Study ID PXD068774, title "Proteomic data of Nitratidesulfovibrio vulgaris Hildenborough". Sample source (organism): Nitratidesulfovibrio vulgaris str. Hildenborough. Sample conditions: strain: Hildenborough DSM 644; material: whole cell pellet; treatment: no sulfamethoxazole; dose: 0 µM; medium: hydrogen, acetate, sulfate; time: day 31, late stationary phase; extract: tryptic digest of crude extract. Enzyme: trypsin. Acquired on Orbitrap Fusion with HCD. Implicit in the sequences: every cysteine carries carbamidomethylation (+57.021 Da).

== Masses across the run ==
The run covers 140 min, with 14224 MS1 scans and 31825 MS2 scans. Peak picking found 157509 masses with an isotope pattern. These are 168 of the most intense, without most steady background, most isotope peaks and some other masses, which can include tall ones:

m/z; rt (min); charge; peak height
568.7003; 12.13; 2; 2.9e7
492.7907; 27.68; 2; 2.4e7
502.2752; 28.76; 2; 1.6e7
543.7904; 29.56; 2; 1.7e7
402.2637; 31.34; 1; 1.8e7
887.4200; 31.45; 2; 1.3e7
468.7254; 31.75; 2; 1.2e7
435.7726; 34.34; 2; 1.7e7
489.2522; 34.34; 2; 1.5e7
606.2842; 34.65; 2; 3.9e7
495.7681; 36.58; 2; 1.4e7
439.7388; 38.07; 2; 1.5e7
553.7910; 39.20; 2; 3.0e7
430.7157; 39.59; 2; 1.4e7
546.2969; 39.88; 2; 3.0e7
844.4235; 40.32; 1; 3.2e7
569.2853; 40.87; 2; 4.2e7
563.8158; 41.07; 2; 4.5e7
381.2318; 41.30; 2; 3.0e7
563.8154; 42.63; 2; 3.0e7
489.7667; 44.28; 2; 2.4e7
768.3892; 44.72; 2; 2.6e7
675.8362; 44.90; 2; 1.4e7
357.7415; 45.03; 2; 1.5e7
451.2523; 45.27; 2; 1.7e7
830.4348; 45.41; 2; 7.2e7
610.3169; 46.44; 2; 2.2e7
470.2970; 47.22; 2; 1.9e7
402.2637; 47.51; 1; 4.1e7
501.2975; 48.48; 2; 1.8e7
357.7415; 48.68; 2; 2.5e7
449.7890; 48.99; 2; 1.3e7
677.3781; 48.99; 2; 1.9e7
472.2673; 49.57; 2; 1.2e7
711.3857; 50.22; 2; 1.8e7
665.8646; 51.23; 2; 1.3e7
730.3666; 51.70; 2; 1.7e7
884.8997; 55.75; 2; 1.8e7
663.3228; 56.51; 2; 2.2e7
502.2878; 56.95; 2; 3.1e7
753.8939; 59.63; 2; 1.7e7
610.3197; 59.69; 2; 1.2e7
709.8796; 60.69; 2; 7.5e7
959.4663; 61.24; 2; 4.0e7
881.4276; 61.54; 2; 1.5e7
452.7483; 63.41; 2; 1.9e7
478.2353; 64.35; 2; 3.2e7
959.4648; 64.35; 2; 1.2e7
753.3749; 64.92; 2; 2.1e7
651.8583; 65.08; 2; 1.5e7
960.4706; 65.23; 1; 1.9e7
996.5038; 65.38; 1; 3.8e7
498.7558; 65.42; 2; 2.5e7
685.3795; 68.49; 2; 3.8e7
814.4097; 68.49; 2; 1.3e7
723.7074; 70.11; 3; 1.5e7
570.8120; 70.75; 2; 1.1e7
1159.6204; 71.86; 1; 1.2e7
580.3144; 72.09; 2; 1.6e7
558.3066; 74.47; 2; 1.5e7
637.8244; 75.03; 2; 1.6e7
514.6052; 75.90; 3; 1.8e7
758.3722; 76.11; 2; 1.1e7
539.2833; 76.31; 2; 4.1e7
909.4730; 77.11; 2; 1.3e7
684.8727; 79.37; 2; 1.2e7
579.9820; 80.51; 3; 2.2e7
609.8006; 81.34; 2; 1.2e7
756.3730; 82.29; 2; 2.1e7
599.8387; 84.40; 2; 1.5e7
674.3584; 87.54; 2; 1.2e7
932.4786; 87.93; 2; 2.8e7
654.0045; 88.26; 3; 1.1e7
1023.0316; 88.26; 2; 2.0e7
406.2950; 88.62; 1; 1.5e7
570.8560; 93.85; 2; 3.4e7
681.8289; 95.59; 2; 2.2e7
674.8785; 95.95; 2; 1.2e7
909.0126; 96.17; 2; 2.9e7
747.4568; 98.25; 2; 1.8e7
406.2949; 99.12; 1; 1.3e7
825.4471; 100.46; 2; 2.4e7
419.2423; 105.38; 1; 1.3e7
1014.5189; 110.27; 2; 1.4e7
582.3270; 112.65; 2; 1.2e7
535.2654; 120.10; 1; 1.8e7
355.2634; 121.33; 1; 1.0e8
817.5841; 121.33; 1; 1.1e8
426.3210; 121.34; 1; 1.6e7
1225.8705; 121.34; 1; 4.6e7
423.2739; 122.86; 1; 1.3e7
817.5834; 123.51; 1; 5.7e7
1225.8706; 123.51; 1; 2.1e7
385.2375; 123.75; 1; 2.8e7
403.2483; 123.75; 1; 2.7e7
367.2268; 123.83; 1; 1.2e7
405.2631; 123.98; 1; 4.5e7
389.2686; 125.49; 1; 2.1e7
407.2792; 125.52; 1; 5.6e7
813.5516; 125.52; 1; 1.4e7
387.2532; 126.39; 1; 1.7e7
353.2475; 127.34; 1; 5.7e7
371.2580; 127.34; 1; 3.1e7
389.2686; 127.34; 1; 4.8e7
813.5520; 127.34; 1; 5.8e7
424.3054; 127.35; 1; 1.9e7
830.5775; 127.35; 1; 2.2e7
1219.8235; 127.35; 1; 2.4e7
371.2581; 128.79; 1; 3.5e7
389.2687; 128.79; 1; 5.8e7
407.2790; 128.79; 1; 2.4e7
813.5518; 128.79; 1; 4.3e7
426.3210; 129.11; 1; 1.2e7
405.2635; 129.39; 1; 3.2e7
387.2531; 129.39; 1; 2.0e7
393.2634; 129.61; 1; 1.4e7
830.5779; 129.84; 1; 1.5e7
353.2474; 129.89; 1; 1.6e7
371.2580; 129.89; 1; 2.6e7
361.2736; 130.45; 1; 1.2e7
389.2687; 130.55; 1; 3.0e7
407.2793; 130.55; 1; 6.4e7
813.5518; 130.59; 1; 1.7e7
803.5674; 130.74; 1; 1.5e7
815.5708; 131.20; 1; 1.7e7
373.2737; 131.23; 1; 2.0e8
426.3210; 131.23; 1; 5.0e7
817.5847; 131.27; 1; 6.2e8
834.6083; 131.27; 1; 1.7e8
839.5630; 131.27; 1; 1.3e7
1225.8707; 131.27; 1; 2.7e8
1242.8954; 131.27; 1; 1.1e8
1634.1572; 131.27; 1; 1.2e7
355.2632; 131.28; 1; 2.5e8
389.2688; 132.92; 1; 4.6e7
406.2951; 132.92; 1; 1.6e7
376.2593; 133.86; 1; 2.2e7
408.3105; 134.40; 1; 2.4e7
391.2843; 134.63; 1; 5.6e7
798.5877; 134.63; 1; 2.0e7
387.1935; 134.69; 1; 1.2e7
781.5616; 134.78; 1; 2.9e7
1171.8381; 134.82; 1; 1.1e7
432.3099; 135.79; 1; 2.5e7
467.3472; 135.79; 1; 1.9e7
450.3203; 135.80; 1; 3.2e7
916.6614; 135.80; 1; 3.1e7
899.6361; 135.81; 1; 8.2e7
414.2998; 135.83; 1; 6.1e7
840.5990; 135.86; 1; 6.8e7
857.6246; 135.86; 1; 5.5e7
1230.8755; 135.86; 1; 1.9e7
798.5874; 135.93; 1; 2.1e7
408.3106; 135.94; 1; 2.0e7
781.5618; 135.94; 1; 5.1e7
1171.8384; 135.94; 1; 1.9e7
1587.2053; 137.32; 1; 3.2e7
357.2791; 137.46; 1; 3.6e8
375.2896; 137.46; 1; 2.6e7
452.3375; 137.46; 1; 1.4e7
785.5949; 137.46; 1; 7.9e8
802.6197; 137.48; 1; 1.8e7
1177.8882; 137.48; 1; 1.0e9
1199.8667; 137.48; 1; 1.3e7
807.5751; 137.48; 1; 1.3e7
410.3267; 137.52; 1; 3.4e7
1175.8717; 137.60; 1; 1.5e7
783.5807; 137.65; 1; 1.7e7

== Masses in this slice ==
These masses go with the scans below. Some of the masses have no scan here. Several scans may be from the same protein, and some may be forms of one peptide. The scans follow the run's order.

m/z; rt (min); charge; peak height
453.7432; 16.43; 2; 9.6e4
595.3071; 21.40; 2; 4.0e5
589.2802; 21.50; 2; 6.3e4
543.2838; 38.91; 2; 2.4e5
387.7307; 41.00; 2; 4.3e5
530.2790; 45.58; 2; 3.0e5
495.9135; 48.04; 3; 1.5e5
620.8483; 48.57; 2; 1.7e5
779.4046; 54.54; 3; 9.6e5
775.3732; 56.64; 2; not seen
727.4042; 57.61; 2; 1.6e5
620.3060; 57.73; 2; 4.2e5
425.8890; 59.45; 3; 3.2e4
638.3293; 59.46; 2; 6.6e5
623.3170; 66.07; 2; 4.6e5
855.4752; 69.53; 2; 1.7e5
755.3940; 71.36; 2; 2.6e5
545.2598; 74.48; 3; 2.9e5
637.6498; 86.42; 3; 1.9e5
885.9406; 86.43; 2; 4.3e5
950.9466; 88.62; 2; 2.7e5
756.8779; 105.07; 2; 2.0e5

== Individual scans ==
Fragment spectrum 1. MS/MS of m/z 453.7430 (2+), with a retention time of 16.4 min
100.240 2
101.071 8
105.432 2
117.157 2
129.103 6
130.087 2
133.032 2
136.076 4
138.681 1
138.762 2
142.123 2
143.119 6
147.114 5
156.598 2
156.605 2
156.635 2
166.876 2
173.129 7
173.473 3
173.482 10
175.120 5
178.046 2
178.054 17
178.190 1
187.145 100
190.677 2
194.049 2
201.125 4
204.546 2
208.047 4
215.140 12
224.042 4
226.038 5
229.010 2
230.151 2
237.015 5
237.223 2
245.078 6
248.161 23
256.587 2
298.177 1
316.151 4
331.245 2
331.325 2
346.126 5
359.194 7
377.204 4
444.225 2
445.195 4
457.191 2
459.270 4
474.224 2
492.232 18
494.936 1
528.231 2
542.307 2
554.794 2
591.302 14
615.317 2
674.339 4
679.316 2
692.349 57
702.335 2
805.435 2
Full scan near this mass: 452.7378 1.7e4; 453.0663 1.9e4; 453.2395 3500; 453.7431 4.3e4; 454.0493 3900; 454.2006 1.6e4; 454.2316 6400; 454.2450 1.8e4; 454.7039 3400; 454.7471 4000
Ion assignments:
- 129.103: y_1-H2O
- 130.087: y_1-NH3
- 147.114: y_1
- 173.129: TV-CO internal
- 187.145: a_2
- 201.125: TV internal
- 215.140: b_2
- 230.151: y_2-H2O
- 245.078: DE internal
- 248.161: y_2
- 298.177: b_3-H2O
- 316.151: TVD internal
- 346.126: DET internal
- 359.194: y_3-H2O
- 377.204: y_3
- 445.195: TVDE internal
- 474.224: y_4-H2O
- 492.232: y_4
- 591.302: y_5
- 674.339: y_6-H2O
- 692.349: y_6
- 805.435: y_7
Candidate: TLTVDETK
Certainty: 99%
Lower-ranked matches: none found

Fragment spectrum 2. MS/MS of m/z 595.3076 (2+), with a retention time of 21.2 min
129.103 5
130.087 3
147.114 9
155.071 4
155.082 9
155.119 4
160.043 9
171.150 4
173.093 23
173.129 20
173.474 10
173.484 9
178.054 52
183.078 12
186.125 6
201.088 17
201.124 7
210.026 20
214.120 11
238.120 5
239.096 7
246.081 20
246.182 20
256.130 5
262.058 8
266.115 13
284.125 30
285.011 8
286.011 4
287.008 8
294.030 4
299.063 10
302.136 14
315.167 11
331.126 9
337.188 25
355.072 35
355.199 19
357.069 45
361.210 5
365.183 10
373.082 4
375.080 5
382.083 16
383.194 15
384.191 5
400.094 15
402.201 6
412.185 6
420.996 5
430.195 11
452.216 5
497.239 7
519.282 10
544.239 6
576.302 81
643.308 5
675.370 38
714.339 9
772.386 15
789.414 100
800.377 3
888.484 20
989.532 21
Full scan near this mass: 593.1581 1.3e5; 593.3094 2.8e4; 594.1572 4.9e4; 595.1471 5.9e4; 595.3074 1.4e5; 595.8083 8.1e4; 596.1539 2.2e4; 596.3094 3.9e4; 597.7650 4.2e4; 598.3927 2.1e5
Ion assignments:
- 129.103: y_1-H2O
- 130.087: y_1-NH3
- 147.114: y_1
- 173.093: a_2
- 173.129: TV-CO internal
- 183.078: b_2-H2O
- 186.125: VN-CO internal
- 201.088: b_2
- 201.124: TV internal
- 214.120: VN internal
- 246.182: y_2
- 284.125: b_3-H2O
- 302.136: b_3
- 315.167: TVN internal
- 331.126: GGTD internal
- 361.210: y_3
- 383.194: b_4-H2O
- 497.239: b_5-H2O
- 519.282: y_5
- 576.302: y_6
- 675.370: y_7
- 772.386: y_8-NH3
- 789.414: y_8
- 888.484: y_9
- 989.532: y_10
Candidate: EATVNVGGTDVK
Certainty: 99%
Lower-ranked matches: none found

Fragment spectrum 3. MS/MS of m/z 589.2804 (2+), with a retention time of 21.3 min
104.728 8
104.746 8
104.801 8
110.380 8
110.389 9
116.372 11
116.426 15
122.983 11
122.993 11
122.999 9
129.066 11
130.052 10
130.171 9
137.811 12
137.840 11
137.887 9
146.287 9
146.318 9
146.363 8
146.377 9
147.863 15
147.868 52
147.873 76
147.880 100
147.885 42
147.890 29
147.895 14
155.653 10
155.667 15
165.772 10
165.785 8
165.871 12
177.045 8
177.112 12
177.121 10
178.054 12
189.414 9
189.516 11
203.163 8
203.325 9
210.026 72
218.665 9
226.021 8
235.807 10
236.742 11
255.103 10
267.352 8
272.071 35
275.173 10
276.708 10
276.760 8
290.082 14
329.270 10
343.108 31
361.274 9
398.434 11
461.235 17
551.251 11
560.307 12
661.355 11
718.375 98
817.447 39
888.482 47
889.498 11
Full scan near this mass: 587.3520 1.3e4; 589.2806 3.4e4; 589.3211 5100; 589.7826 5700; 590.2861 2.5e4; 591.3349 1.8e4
Ion assignments:
- 272.071: b_2-H2O
- 275.173: y_3
- 290.082: b_2
- 343.108: b_3-H2O
- 461.235: y_5
- 560.307: y_6
- 661.355: y_7
- 718.375: y_8
- 817.447: y_9
- 888.482: y_10
Candidate: ECAVGTVGEGAK
Certainty: 99%
Lower-ranked matches: none found

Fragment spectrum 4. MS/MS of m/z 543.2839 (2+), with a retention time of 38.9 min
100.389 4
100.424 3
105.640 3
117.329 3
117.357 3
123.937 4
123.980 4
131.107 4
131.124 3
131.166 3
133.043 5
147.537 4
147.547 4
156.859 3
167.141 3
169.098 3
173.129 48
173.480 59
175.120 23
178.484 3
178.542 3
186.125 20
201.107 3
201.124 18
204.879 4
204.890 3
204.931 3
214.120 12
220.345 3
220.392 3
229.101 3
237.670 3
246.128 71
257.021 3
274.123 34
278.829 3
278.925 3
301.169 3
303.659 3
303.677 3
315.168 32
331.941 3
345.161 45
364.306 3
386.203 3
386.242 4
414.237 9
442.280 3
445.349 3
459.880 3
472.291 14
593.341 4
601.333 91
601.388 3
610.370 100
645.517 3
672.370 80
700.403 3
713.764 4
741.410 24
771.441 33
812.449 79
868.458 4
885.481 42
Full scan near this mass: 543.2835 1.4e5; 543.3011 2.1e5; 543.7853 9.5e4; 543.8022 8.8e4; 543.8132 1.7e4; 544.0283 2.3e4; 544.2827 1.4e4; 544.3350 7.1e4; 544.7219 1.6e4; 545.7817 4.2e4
Ion assignments:
- 133.043: a_1
- 175.120: y_1
- 246.128: a_2
- 274.123: b_2
- 345.161: b_3
- 442.280: y_4
- 593.341: y_6-NH3
- 610.370: y_6
- 741.410: y_7
- 812.449: y_8
Candidate: CIAMPAPAVR
Certainty: 99%
Lower-ranked matches: none found

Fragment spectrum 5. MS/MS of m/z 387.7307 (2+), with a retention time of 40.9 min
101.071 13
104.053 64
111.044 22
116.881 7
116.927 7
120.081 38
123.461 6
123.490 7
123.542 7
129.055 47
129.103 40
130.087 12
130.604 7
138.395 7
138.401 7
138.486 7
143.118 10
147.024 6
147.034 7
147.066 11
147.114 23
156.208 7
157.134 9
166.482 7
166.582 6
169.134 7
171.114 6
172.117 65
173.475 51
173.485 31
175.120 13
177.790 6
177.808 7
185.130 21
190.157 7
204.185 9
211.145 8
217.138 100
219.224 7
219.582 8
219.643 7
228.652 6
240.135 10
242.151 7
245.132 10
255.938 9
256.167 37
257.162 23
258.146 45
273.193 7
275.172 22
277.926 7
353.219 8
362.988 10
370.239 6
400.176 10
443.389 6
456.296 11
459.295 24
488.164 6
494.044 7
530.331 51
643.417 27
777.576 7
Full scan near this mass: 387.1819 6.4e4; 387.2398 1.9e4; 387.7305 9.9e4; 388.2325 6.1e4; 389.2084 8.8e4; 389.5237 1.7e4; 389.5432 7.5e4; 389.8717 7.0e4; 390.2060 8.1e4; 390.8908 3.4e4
Ion assignments:
- 101.071: imm. Q
- 104.053: imm. M
- 129.103: y_1-H2O
- 130.087: y_1-NH3
- 147.114: y_1
- 217.138: a_2
- 245.132: b_2
- 256.167: LAA internal
- 257.162: y_2-H2O
- 258.146: y_2-NH3
- 275.172: y_2
- 459.295: y_4
- 530.331: y_5
- 643.417: y_6
Candidate: MLAALQK
Certainty: 99%
Lower-ranked matches: none found

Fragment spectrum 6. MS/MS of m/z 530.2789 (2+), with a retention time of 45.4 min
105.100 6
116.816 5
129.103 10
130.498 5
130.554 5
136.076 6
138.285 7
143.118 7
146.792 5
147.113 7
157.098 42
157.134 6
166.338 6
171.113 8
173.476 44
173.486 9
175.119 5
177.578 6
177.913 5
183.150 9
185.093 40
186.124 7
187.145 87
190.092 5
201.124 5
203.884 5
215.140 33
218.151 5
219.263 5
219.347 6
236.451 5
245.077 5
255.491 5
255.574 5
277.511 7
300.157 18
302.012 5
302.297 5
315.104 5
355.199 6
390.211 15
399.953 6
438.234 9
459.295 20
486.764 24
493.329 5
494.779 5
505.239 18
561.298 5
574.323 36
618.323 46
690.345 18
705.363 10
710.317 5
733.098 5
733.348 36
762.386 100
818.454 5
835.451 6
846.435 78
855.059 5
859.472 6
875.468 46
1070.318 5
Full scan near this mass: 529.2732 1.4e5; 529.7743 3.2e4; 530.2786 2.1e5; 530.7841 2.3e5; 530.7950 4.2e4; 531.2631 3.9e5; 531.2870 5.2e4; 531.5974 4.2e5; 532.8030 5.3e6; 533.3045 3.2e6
Ion assignments:
- 129.103: y_1-H2O
- 147.113: y_1
- 157.098: a_2
- 185.093: b_2
- 201.124: y_2-NH3
- 218.151: y_2
- 355.199: b_4
- 438.234: y_9++
- 459.295: y_5
- 486.764: y_10++
- 574.323: y_6
- 705.363: y_7
- 762.386: y_8
- 875.468: y_9
Candidate: SPIGMN(+0.98)GALAK
Certainty: 99%
Lower-ranked matches: none found

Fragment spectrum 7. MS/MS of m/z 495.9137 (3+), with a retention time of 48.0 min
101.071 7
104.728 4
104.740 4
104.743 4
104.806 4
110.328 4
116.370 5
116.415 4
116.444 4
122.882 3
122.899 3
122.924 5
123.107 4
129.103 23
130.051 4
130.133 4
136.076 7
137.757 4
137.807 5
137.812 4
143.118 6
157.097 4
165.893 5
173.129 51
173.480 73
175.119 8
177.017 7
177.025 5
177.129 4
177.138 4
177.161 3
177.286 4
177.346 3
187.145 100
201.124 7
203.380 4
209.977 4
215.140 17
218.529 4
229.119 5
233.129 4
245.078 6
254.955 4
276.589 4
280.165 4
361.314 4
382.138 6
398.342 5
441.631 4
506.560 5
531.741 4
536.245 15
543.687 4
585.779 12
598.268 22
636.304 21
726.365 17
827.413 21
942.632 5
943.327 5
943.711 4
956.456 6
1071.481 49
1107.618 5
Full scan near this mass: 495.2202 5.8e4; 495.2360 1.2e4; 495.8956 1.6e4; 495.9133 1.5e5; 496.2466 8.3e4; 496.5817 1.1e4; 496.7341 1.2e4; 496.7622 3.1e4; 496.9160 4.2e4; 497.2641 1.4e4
Against scan 1, the neutral mass is about 579.25 Da heavier. Shared peaks include that scan's b_2. Shifted by that mass: that scan's y_1 to 726.365 (y_5 here), y_2 to 827.413 (y_6 here), y_3 to 956.456 (y_7 here), y_4 to 1071.481 (y_8 here).
Ion assignments:
- 136.076: imm. Y
- 173.129: TV-CO internal
- 175.119: y_1
- 187.145: a_2
- 201.124: TV internal
- 215.140: b_2
- 245.078: DE internal
- 536.245: y_8++
- 585.779: y_9++
- 598.268: y_4
- 636.304: y_10++
- 726.365: y_5
- 827.413: y_6
- 956.456: y_7
- 1071.481: y_8
Candidate: TLTVDETKEMYR
Certainty: 99%
Lower-ranked matches: none found

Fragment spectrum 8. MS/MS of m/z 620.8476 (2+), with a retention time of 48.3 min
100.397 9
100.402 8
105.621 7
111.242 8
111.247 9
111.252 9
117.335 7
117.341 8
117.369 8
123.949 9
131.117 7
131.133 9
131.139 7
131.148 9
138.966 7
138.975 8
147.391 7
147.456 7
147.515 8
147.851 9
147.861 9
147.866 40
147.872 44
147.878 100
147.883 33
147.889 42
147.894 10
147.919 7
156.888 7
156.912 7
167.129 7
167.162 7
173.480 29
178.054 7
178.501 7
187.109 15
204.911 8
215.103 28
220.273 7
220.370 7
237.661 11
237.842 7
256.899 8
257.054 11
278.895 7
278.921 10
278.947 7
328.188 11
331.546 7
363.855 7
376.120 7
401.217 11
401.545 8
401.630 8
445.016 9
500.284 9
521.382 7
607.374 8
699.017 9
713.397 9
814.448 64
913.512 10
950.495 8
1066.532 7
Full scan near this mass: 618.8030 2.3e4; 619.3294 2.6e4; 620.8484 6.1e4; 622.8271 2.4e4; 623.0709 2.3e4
Ion assignments:
- 187.109: a_2
- 215.103: b_2
- 328.188: b_3
- 401.217: y_3
- 500.284: y_4
- 713.397: y_6
- 814.448: y_7
- 913.512: y_8
Candidate: DVLVTNVVPER
Certainty: 99%
Lower-ranked matches: none found

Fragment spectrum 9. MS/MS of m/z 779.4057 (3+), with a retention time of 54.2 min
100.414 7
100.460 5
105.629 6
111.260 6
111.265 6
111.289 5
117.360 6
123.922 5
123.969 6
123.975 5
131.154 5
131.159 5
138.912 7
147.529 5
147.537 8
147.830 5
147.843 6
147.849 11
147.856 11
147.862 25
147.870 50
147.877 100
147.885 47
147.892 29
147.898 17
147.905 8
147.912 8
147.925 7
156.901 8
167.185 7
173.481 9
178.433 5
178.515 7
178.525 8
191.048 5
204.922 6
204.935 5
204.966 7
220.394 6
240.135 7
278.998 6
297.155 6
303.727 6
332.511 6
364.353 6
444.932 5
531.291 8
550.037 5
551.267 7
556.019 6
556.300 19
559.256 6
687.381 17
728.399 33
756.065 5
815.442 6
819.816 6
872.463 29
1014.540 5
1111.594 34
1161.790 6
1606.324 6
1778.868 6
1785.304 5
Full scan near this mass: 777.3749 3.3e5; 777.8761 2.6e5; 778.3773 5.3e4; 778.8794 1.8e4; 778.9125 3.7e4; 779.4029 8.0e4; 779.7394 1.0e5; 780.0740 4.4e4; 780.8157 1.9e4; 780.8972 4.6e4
Ion assignments:
- 531.291: y_5
- 556.300: y_13++
- 559.256: b_6-H2O
- 687.381: y_7
- 815.442: y_9
- 872.463: y_10
- 1014.540: y_12
- 1111.594: y_13
Candidate: FEAAASAPAAGAPLPAAGGAGVSATPR
Certainty: 60%
Lower-ranked matches: none found

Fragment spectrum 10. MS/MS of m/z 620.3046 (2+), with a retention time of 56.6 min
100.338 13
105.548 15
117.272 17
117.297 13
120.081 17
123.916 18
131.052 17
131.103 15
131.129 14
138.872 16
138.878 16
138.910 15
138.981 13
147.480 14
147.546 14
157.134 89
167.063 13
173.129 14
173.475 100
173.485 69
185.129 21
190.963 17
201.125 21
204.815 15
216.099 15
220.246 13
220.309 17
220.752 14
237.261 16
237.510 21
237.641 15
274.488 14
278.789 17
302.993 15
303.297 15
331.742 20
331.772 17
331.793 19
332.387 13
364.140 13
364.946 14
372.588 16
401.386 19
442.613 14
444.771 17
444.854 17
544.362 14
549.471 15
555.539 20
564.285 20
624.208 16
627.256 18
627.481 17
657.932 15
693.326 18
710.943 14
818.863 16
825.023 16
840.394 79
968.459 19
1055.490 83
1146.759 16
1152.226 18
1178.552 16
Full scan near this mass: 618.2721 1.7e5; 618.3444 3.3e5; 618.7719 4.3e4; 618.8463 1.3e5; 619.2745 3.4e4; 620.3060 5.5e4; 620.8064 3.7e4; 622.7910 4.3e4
Ion assignments:
- 120.081: imm. F
- 157.134: a_2
- 185.129: b_2
- 216.099: SGA internal
- 564.285: y_6
- 693.326: y_7
- 840.394: y_8
- 968.459: y_10
- 1055.490: y_11
Candidate: ALSGAFEAASGMK
Certainty: 90%
Lower-ranked matches: none found

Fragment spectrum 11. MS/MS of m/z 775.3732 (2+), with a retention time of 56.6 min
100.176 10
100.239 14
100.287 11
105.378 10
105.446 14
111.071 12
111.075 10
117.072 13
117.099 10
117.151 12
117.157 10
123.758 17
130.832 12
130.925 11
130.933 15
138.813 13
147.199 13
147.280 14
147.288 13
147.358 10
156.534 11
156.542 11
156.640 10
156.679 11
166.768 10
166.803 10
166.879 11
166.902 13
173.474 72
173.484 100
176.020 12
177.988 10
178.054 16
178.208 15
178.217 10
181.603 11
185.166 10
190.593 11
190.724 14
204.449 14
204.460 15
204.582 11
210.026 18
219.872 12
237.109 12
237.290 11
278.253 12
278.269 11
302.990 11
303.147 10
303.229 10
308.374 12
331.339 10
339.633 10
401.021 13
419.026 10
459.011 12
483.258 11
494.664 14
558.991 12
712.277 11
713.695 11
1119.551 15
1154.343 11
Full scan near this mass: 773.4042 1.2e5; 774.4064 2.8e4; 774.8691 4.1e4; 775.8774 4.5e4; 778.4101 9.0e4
Ion assignments: no assignments
Candidate: no peptide assigned

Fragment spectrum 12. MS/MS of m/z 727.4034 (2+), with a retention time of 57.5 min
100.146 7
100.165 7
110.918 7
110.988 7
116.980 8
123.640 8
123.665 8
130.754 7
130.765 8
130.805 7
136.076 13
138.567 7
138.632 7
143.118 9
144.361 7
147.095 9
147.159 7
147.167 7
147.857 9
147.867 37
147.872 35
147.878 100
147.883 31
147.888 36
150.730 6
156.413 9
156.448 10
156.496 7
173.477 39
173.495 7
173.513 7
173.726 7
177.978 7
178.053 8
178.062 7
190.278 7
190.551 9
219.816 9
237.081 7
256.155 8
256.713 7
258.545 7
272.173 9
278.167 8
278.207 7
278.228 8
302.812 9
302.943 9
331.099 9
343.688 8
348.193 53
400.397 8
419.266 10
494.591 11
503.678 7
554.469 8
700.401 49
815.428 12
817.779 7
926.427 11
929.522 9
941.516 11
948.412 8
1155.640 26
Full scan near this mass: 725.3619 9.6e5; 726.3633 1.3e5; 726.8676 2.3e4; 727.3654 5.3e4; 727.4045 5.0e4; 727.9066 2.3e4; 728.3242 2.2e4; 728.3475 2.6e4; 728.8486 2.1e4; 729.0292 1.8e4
Ion assignments:
- 143.118: a_2
- 700.401: y_6
- 815.428: y_7
- 1155.640: y_11
Candidate: VAQGGLLDPVTVER
Certainty: 60%
Lower-ranked matches: none found

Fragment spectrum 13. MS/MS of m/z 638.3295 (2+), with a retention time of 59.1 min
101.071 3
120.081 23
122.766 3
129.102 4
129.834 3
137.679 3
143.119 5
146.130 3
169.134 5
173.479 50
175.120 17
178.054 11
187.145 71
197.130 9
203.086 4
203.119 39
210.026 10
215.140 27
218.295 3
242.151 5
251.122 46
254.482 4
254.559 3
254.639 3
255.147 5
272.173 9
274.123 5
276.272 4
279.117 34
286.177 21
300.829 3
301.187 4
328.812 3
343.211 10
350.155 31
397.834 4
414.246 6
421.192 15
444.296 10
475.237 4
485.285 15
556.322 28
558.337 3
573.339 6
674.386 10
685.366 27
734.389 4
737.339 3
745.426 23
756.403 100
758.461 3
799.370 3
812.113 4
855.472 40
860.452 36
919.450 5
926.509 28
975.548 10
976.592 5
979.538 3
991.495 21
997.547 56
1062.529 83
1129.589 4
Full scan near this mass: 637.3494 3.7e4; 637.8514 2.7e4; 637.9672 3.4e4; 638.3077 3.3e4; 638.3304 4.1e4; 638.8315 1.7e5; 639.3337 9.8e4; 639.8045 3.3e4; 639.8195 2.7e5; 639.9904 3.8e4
Ion assignments:
- 120.081: imm. F
- 175.120: y_1
- 203.086: MA internal
- 242.151: AAV internal
- 251.122: a_2
- 255.147: y_2-NH3
- 272.173: y_2
- 274.123: MAA internal
- 279.117: b_2
- 343.211: y_3
- 350.155: b_3
- 414.246: y_4
- 421.192: b_4
- 485.285: y_5
- 556.322: y_6
- 685.366: y_7
- 756.403: y_8
- 855.472: y_9
- 926.509: y_10
- 979.538: y_11-H2O
- 997.547: y_11
Candidate: FMAAVAEAAAAPR
Certainty: 99%
Lower-ranked matches: none found

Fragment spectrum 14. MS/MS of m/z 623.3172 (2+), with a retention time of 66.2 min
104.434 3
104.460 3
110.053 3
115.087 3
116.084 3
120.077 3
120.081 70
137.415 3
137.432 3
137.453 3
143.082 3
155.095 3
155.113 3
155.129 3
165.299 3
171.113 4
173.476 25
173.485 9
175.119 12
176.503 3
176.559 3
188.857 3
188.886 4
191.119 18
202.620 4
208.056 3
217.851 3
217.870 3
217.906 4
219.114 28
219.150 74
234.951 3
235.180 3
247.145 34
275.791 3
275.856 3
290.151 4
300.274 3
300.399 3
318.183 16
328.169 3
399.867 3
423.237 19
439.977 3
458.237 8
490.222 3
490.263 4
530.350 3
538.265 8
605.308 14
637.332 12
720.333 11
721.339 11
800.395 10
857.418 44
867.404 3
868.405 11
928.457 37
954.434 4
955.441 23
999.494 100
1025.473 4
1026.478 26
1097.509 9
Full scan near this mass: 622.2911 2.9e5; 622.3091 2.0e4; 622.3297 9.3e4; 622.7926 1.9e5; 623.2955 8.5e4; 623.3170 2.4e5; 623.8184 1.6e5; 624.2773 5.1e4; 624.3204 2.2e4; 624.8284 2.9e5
Ion assignments:
- 115.087: AA-CO internal
- 120.081: imm. F
- 143.082: AA internal
- 171.113: VA internal
- 175.119: y_1
- 219.150: a_2
- 247.145: b_2
- 318.183: b_3
- 423.237: y_3
- 538.265: y_4
- 637.332: y_5
- 800.395: y_6
- 857.418: y_7
- 928.457: y_8
- 999.494: y_9
Candidate: FVAAGYVDTFR
Certainty: 99%
Lower-ranked matches: none found
Looks chimeric with: FAASFDFGPER (2+, m/z 622.29): b_2 219.114, b_3 290.151, y_4 458.237, y_5 605.308, y_6 720.333, y_7 867.404, y_8 954.434, y_9 1025.473

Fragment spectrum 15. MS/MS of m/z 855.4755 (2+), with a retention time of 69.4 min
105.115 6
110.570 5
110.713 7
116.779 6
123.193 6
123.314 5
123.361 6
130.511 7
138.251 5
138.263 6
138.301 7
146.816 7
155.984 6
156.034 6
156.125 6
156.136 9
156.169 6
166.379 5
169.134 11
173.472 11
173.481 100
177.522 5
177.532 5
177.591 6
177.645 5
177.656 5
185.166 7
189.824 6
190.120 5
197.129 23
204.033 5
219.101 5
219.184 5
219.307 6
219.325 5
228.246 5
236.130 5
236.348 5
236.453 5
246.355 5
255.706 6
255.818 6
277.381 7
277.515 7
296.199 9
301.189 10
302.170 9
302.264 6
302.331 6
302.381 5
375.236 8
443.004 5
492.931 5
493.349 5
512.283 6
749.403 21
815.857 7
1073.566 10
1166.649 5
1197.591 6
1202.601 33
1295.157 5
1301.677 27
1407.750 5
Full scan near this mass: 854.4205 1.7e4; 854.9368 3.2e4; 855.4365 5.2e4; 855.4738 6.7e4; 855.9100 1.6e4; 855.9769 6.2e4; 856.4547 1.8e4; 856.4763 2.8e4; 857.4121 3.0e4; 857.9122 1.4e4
Ion assignments:
- 185.166: a_2
- 375.236: y_3
- 749.403: y_14++
- 1073.566: y_10
- 1202.601: y_11
- 1301.677: y_12
Candidate: LVPVVEDDNVVGVVTR
Certainty: 90%
Lower-ranked matches: none found

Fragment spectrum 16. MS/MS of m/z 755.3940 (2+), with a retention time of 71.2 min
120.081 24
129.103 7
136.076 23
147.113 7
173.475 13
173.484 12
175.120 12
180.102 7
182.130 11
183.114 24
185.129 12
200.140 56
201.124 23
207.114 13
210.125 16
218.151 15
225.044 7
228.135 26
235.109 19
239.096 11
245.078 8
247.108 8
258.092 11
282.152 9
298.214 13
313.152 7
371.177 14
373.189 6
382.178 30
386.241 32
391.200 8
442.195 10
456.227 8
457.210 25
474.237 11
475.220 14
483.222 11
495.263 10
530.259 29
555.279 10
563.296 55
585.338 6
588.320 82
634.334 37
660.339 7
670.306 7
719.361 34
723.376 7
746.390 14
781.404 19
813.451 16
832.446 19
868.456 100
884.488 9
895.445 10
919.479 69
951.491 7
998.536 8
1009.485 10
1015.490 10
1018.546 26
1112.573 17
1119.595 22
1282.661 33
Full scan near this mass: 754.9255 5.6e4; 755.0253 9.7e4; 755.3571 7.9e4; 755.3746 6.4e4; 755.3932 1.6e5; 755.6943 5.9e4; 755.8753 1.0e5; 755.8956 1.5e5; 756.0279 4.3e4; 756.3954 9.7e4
Ion assignments:
- 129.103: y_1-H2O
- 136.076: imm. Y
- 147.113: y_1
- 185.129: IA internal
- 200.140: a_2
- 201.124: y_2-NH3
- 210.125: b_2-H2O
- 218.151: y_2
- 228.135: b_2
- 258.092: PC internal
- 371.177: PCI internal
- 373.189: b_3-H2O
- 391.200: b_3
- 474.237: b_4-H2O
- 475.220: b_4-NH3
- 588.320: y_5
- 660.339: b_6-H2O
- 719.361: y_6
- 746.390: precursor-H2O++
- 832.446: y_7
- 919.479: y_8
- 1018.546: y_9
- 1119.595: y_10
- 1282.661: y_11
Candidate: QVYTVSIMPCIAK
Certainty: 99%
Lower-ranked matches: none found
Looks chimeric with: DLPTNEIGVDEANNFAPQYR (3+, m/z 755.03): y_1 175.120, y_4 563.296, y_5 634.334, b_6 670.306, y_6 781.404, y_7 895.445, y_8 1009.485

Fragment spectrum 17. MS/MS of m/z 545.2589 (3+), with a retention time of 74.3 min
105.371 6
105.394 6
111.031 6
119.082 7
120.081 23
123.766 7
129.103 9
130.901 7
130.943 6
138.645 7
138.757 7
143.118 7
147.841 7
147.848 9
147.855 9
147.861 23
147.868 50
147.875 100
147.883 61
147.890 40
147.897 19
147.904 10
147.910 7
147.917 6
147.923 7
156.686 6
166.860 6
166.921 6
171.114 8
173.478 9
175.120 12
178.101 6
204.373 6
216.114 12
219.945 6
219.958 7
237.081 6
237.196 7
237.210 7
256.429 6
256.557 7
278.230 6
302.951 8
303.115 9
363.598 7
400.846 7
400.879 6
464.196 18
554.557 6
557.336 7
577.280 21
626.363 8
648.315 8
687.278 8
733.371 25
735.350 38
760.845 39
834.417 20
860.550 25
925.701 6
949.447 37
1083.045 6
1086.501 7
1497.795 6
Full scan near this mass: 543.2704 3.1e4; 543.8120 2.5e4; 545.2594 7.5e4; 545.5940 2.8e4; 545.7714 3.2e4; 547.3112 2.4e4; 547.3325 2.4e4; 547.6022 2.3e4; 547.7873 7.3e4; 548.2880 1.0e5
Ion assignments:
- 120.081: imm. F
- 143.118: a_2
- 171.114: b_2
- 175.120: y_1
- 464.196: y_3
- 577.280: y_4
- 648.315: y_5
- 735.350: y_6
- 760.845: y_13++
- 834.417: y_7
- 949.447: y_8
- 1086.501: y_9
Candidate: LGFTEHDVSALCER
Certainty: 99%
Lower-ranked matches: none found

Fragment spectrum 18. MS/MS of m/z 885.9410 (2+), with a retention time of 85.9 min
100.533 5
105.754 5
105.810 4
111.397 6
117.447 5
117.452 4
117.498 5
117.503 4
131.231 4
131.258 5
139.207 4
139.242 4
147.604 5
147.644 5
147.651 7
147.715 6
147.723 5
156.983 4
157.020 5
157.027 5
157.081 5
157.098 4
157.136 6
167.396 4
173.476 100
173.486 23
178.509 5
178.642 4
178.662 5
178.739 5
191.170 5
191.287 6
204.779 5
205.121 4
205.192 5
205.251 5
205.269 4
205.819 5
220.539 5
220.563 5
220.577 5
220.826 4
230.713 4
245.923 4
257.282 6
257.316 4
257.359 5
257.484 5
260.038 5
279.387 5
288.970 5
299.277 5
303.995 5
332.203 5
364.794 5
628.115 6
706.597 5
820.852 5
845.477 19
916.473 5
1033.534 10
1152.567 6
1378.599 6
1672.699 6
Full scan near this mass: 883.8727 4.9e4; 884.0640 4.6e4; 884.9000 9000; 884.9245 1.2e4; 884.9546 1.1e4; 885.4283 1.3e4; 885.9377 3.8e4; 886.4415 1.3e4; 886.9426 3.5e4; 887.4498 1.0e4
Ion assignments:
- 845.477: y_9
- 1033.534: y_11
Candidate: YALGDAFGMPVGSVTTGK
Certainty: 60%
Lower-ranked matches: none found

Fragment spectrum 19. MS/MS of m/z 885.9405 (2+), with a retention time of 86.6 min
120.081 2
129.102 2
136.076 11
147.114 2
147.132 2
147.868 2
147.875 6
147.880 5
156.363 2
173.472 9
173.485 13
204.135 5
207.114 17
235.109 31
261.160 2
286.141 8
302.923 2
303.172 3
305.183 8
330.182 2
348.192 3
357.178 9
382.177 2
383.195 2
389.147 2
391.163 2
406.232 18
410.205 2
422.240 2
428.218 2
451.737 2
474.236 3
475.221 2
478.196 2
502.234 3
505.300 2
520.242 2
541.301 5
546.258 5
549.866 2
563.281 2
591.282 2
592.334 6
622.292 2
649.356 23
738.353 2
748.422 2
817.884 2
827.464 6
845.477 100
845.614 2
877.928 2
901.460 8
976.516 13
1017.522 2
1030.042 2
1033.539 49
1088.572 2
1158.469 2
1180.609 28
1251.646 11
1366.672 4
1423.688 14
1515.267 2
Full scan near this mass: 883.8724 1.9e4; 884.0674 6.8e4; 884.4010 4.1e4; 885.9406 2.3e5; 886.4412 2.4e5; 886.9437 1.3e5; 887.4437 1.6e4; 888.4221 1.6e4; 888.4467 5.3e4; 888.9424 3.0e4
Ion assignments:
- 120.081: imm. F
- 129.102: y_1-H2O
- 136.076: imm. Y
- 147.114: y_1
- 204.135: y_2
- 207.114: a_2
- 235.109: b_2
- 286.141: LGD internal
- 305.183: y_3
- 330.182: b_3-H2O
- 348.192: b_3
- 357.178: ALGD internal
- 391.163: GDAF internal
- 406.232: y_4
- 502.234: b_5-H2O
- 505.300: y_5
- 520.242: b_5
- 541.301: PVGSVT internal
- 563.281: a_6
- 591.282: b_6
- 592.334: y_6
- 649.356: y_7
- 738.353: b_7
- 748.422: y_8
- 827.464: y_9-H2O
- 845.477: y_9
- 976.516: y_10
- 1033.539: y_11
- 1180.609: y_12
- 1251.646: y_13
- 1366.672: y_14
- 1423.688: y_15
Candidate: YALGDAFGMPVGSVTTGK
Certainty: 99%
Lower-ranked matches: none found

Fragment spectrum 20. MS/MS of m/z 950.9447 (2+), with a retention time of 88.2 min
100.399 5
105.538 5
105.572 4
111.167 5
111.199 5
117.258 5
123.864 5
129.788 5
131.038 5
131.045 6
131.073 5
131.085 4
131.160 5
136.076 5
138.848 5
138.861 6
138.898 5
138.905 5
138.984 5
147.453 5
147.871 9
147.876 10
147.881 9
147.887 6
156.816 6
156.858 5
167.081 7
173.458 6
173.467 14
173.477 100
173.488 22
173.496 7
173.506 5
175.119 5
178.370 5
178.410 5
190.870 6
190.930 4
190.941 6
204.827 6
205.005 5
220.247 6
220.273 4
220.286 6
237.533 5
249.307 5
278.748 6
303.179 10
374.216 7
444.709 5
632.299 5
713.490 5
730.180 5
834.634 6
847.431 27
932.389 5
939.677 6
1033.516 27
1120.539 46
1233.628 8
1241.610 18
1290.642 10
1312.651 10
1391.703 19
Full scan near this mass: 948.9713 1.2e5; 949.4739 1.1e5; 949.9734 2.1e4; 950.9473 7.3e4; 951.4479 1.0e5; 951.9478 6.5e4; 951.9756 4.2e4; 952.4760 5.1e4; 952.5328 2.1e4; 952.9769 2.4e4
Ion assignments:
- 136.076: imm. Y
- 175.119: y_1
- 303.179: y_3
- 374.216: y_4
- 847.431: y_9
- 1033.516: y_10
- 1120.539: y_11
- 1233.628: y_12
- 1290.642: y_13
- 1391.703: y_14
Candidate: YGTGMTGLSWSGESLAAGR
Certainty: 99%
Lower-ranked matches: none found

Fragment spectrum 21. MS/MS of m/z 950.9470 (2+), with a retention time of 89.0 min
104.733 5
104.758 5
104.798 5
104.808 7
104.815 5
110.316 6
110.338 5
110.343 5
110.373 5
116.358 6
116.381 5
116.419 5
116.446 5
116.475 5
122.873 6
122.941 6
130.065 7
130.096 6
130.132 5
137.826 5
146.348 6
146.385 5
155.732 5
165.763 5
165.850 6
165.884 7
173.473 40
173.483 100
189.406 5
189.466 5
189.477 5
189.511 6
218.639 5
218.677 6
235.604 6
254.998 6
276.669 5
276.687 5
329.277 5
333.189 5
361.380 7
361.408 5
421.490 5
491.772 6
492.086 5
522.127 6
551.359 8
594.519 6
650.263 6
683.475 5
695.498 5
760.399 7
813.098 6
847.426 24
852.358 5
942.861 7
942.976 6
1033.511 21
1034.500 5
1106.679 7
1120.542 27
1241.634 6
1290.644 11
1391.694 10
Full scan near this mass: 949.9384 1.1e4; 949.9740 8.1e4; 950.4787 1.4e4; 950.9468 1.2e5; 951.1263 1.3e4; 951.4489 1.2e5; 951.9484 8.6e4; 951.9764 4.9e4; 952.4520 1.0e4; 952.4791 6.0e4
Same precursor as scan 20. Recurring here: scan 20's y_9, y_10, y_11, y_13 and y_14.
Ion assignments:
- 650.263: b_7-H2O
- 760.399: y_8
- 847.426: y_9
- 1033.511: y_10
- 1120.542: y_11
- 1290.644: y_13
- 1391.694: y_14
Candidate: YGTGMTGLSWSGESLAAGR
Certainty: 90%
Lower-ranked matches: none found

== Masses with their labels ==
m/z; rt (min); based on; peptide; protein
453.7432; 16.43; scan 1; TLTVDETK; Uncharacterized protein (Q72DC4)
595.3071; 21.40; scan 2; EATVNVGGTDVK; hydA
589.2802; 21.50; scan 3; ECAVGTVGEGAK; alr
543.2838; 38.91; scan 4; CIAMPAPAVR; hydA
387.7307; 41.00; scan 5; MLAALQK; hydA
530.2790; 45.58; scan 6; SPIGMN(+0.98)GALAK; hydA
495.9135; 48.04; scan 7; TLTVDETKEMYR; Uncharacterized protein (Q72DC4)
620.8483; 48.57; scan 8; DVLVTNVVPER; Uncharacterized protein (Q72DC4)
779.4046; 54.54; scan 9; FEAAASAPAAGAPLPAAGGAGVSATPR (uncertain); Uncharacterized protein (Q72DC4), if the peptide is right
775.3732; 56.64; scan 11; no label; -
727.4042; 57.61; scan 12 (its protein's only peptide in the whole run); VAQGGLLDPVTVER (uncertain); asparagine synthase (glutamine-hydrolyzing) (Q726U2), if the peptide is right (rests on one peptide)
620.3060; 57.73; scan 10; ALSGAFEAASGMK; Uncharacterized protein (Q72DC4)
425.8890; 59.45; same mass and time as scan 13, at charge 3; FMAAVAEAAAAPR; Uncharacterized protein (Q72DC4)
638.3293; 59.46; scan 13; FMAAVAEAAAAPR; Uncharacterized protein (Q72DC4)
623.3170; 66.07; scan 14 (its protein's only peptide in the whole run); FVAAGYVDTFR; xth (rests on one peptide)
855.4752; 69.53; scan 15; LVPVVEDDNVVGVVTR; PolyA polymerase family protein (Q72BI3)
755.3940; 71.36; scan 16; QVYTVSIMPCIAK; hydA
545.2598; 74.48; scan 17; LGFTEHDVSALCER; alr
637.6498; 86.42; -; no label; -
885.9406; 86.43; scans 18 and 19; YALGDAFGMPVGSVTTGK; hydA
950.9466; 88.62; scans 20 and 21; YGTGMTGLSWSGESLAAGR; Uncharacterized protein (Q72DC4)
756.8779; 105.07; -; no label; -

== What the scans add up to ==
- Scans 1, 7, 8, 10, 13, 20 and 21: 6 peptides of Uncharacterized protein (DVU_1005, Q72DC4). These scans cover residues 46-56, 167-185, 209-221, 225-236 and 244-256 of its 406 residues. Scan 9 may belong here too.
- Scans 2, 4, 5, 6, 16 and 19: 6 peptides of Periplasmic [Fe] hydrogenase large subunit (hydA, P07598). These scans cover residues 102-136, 202-212, 225-237 and 335-346 of its 421 residues. Scan 18 may belong here too.
- Scans 3 and 17: 2 peptides of Alanine racemase (alr, Q72DH4). These scans cover residues 58-69 and 135-148 of its 376 residues.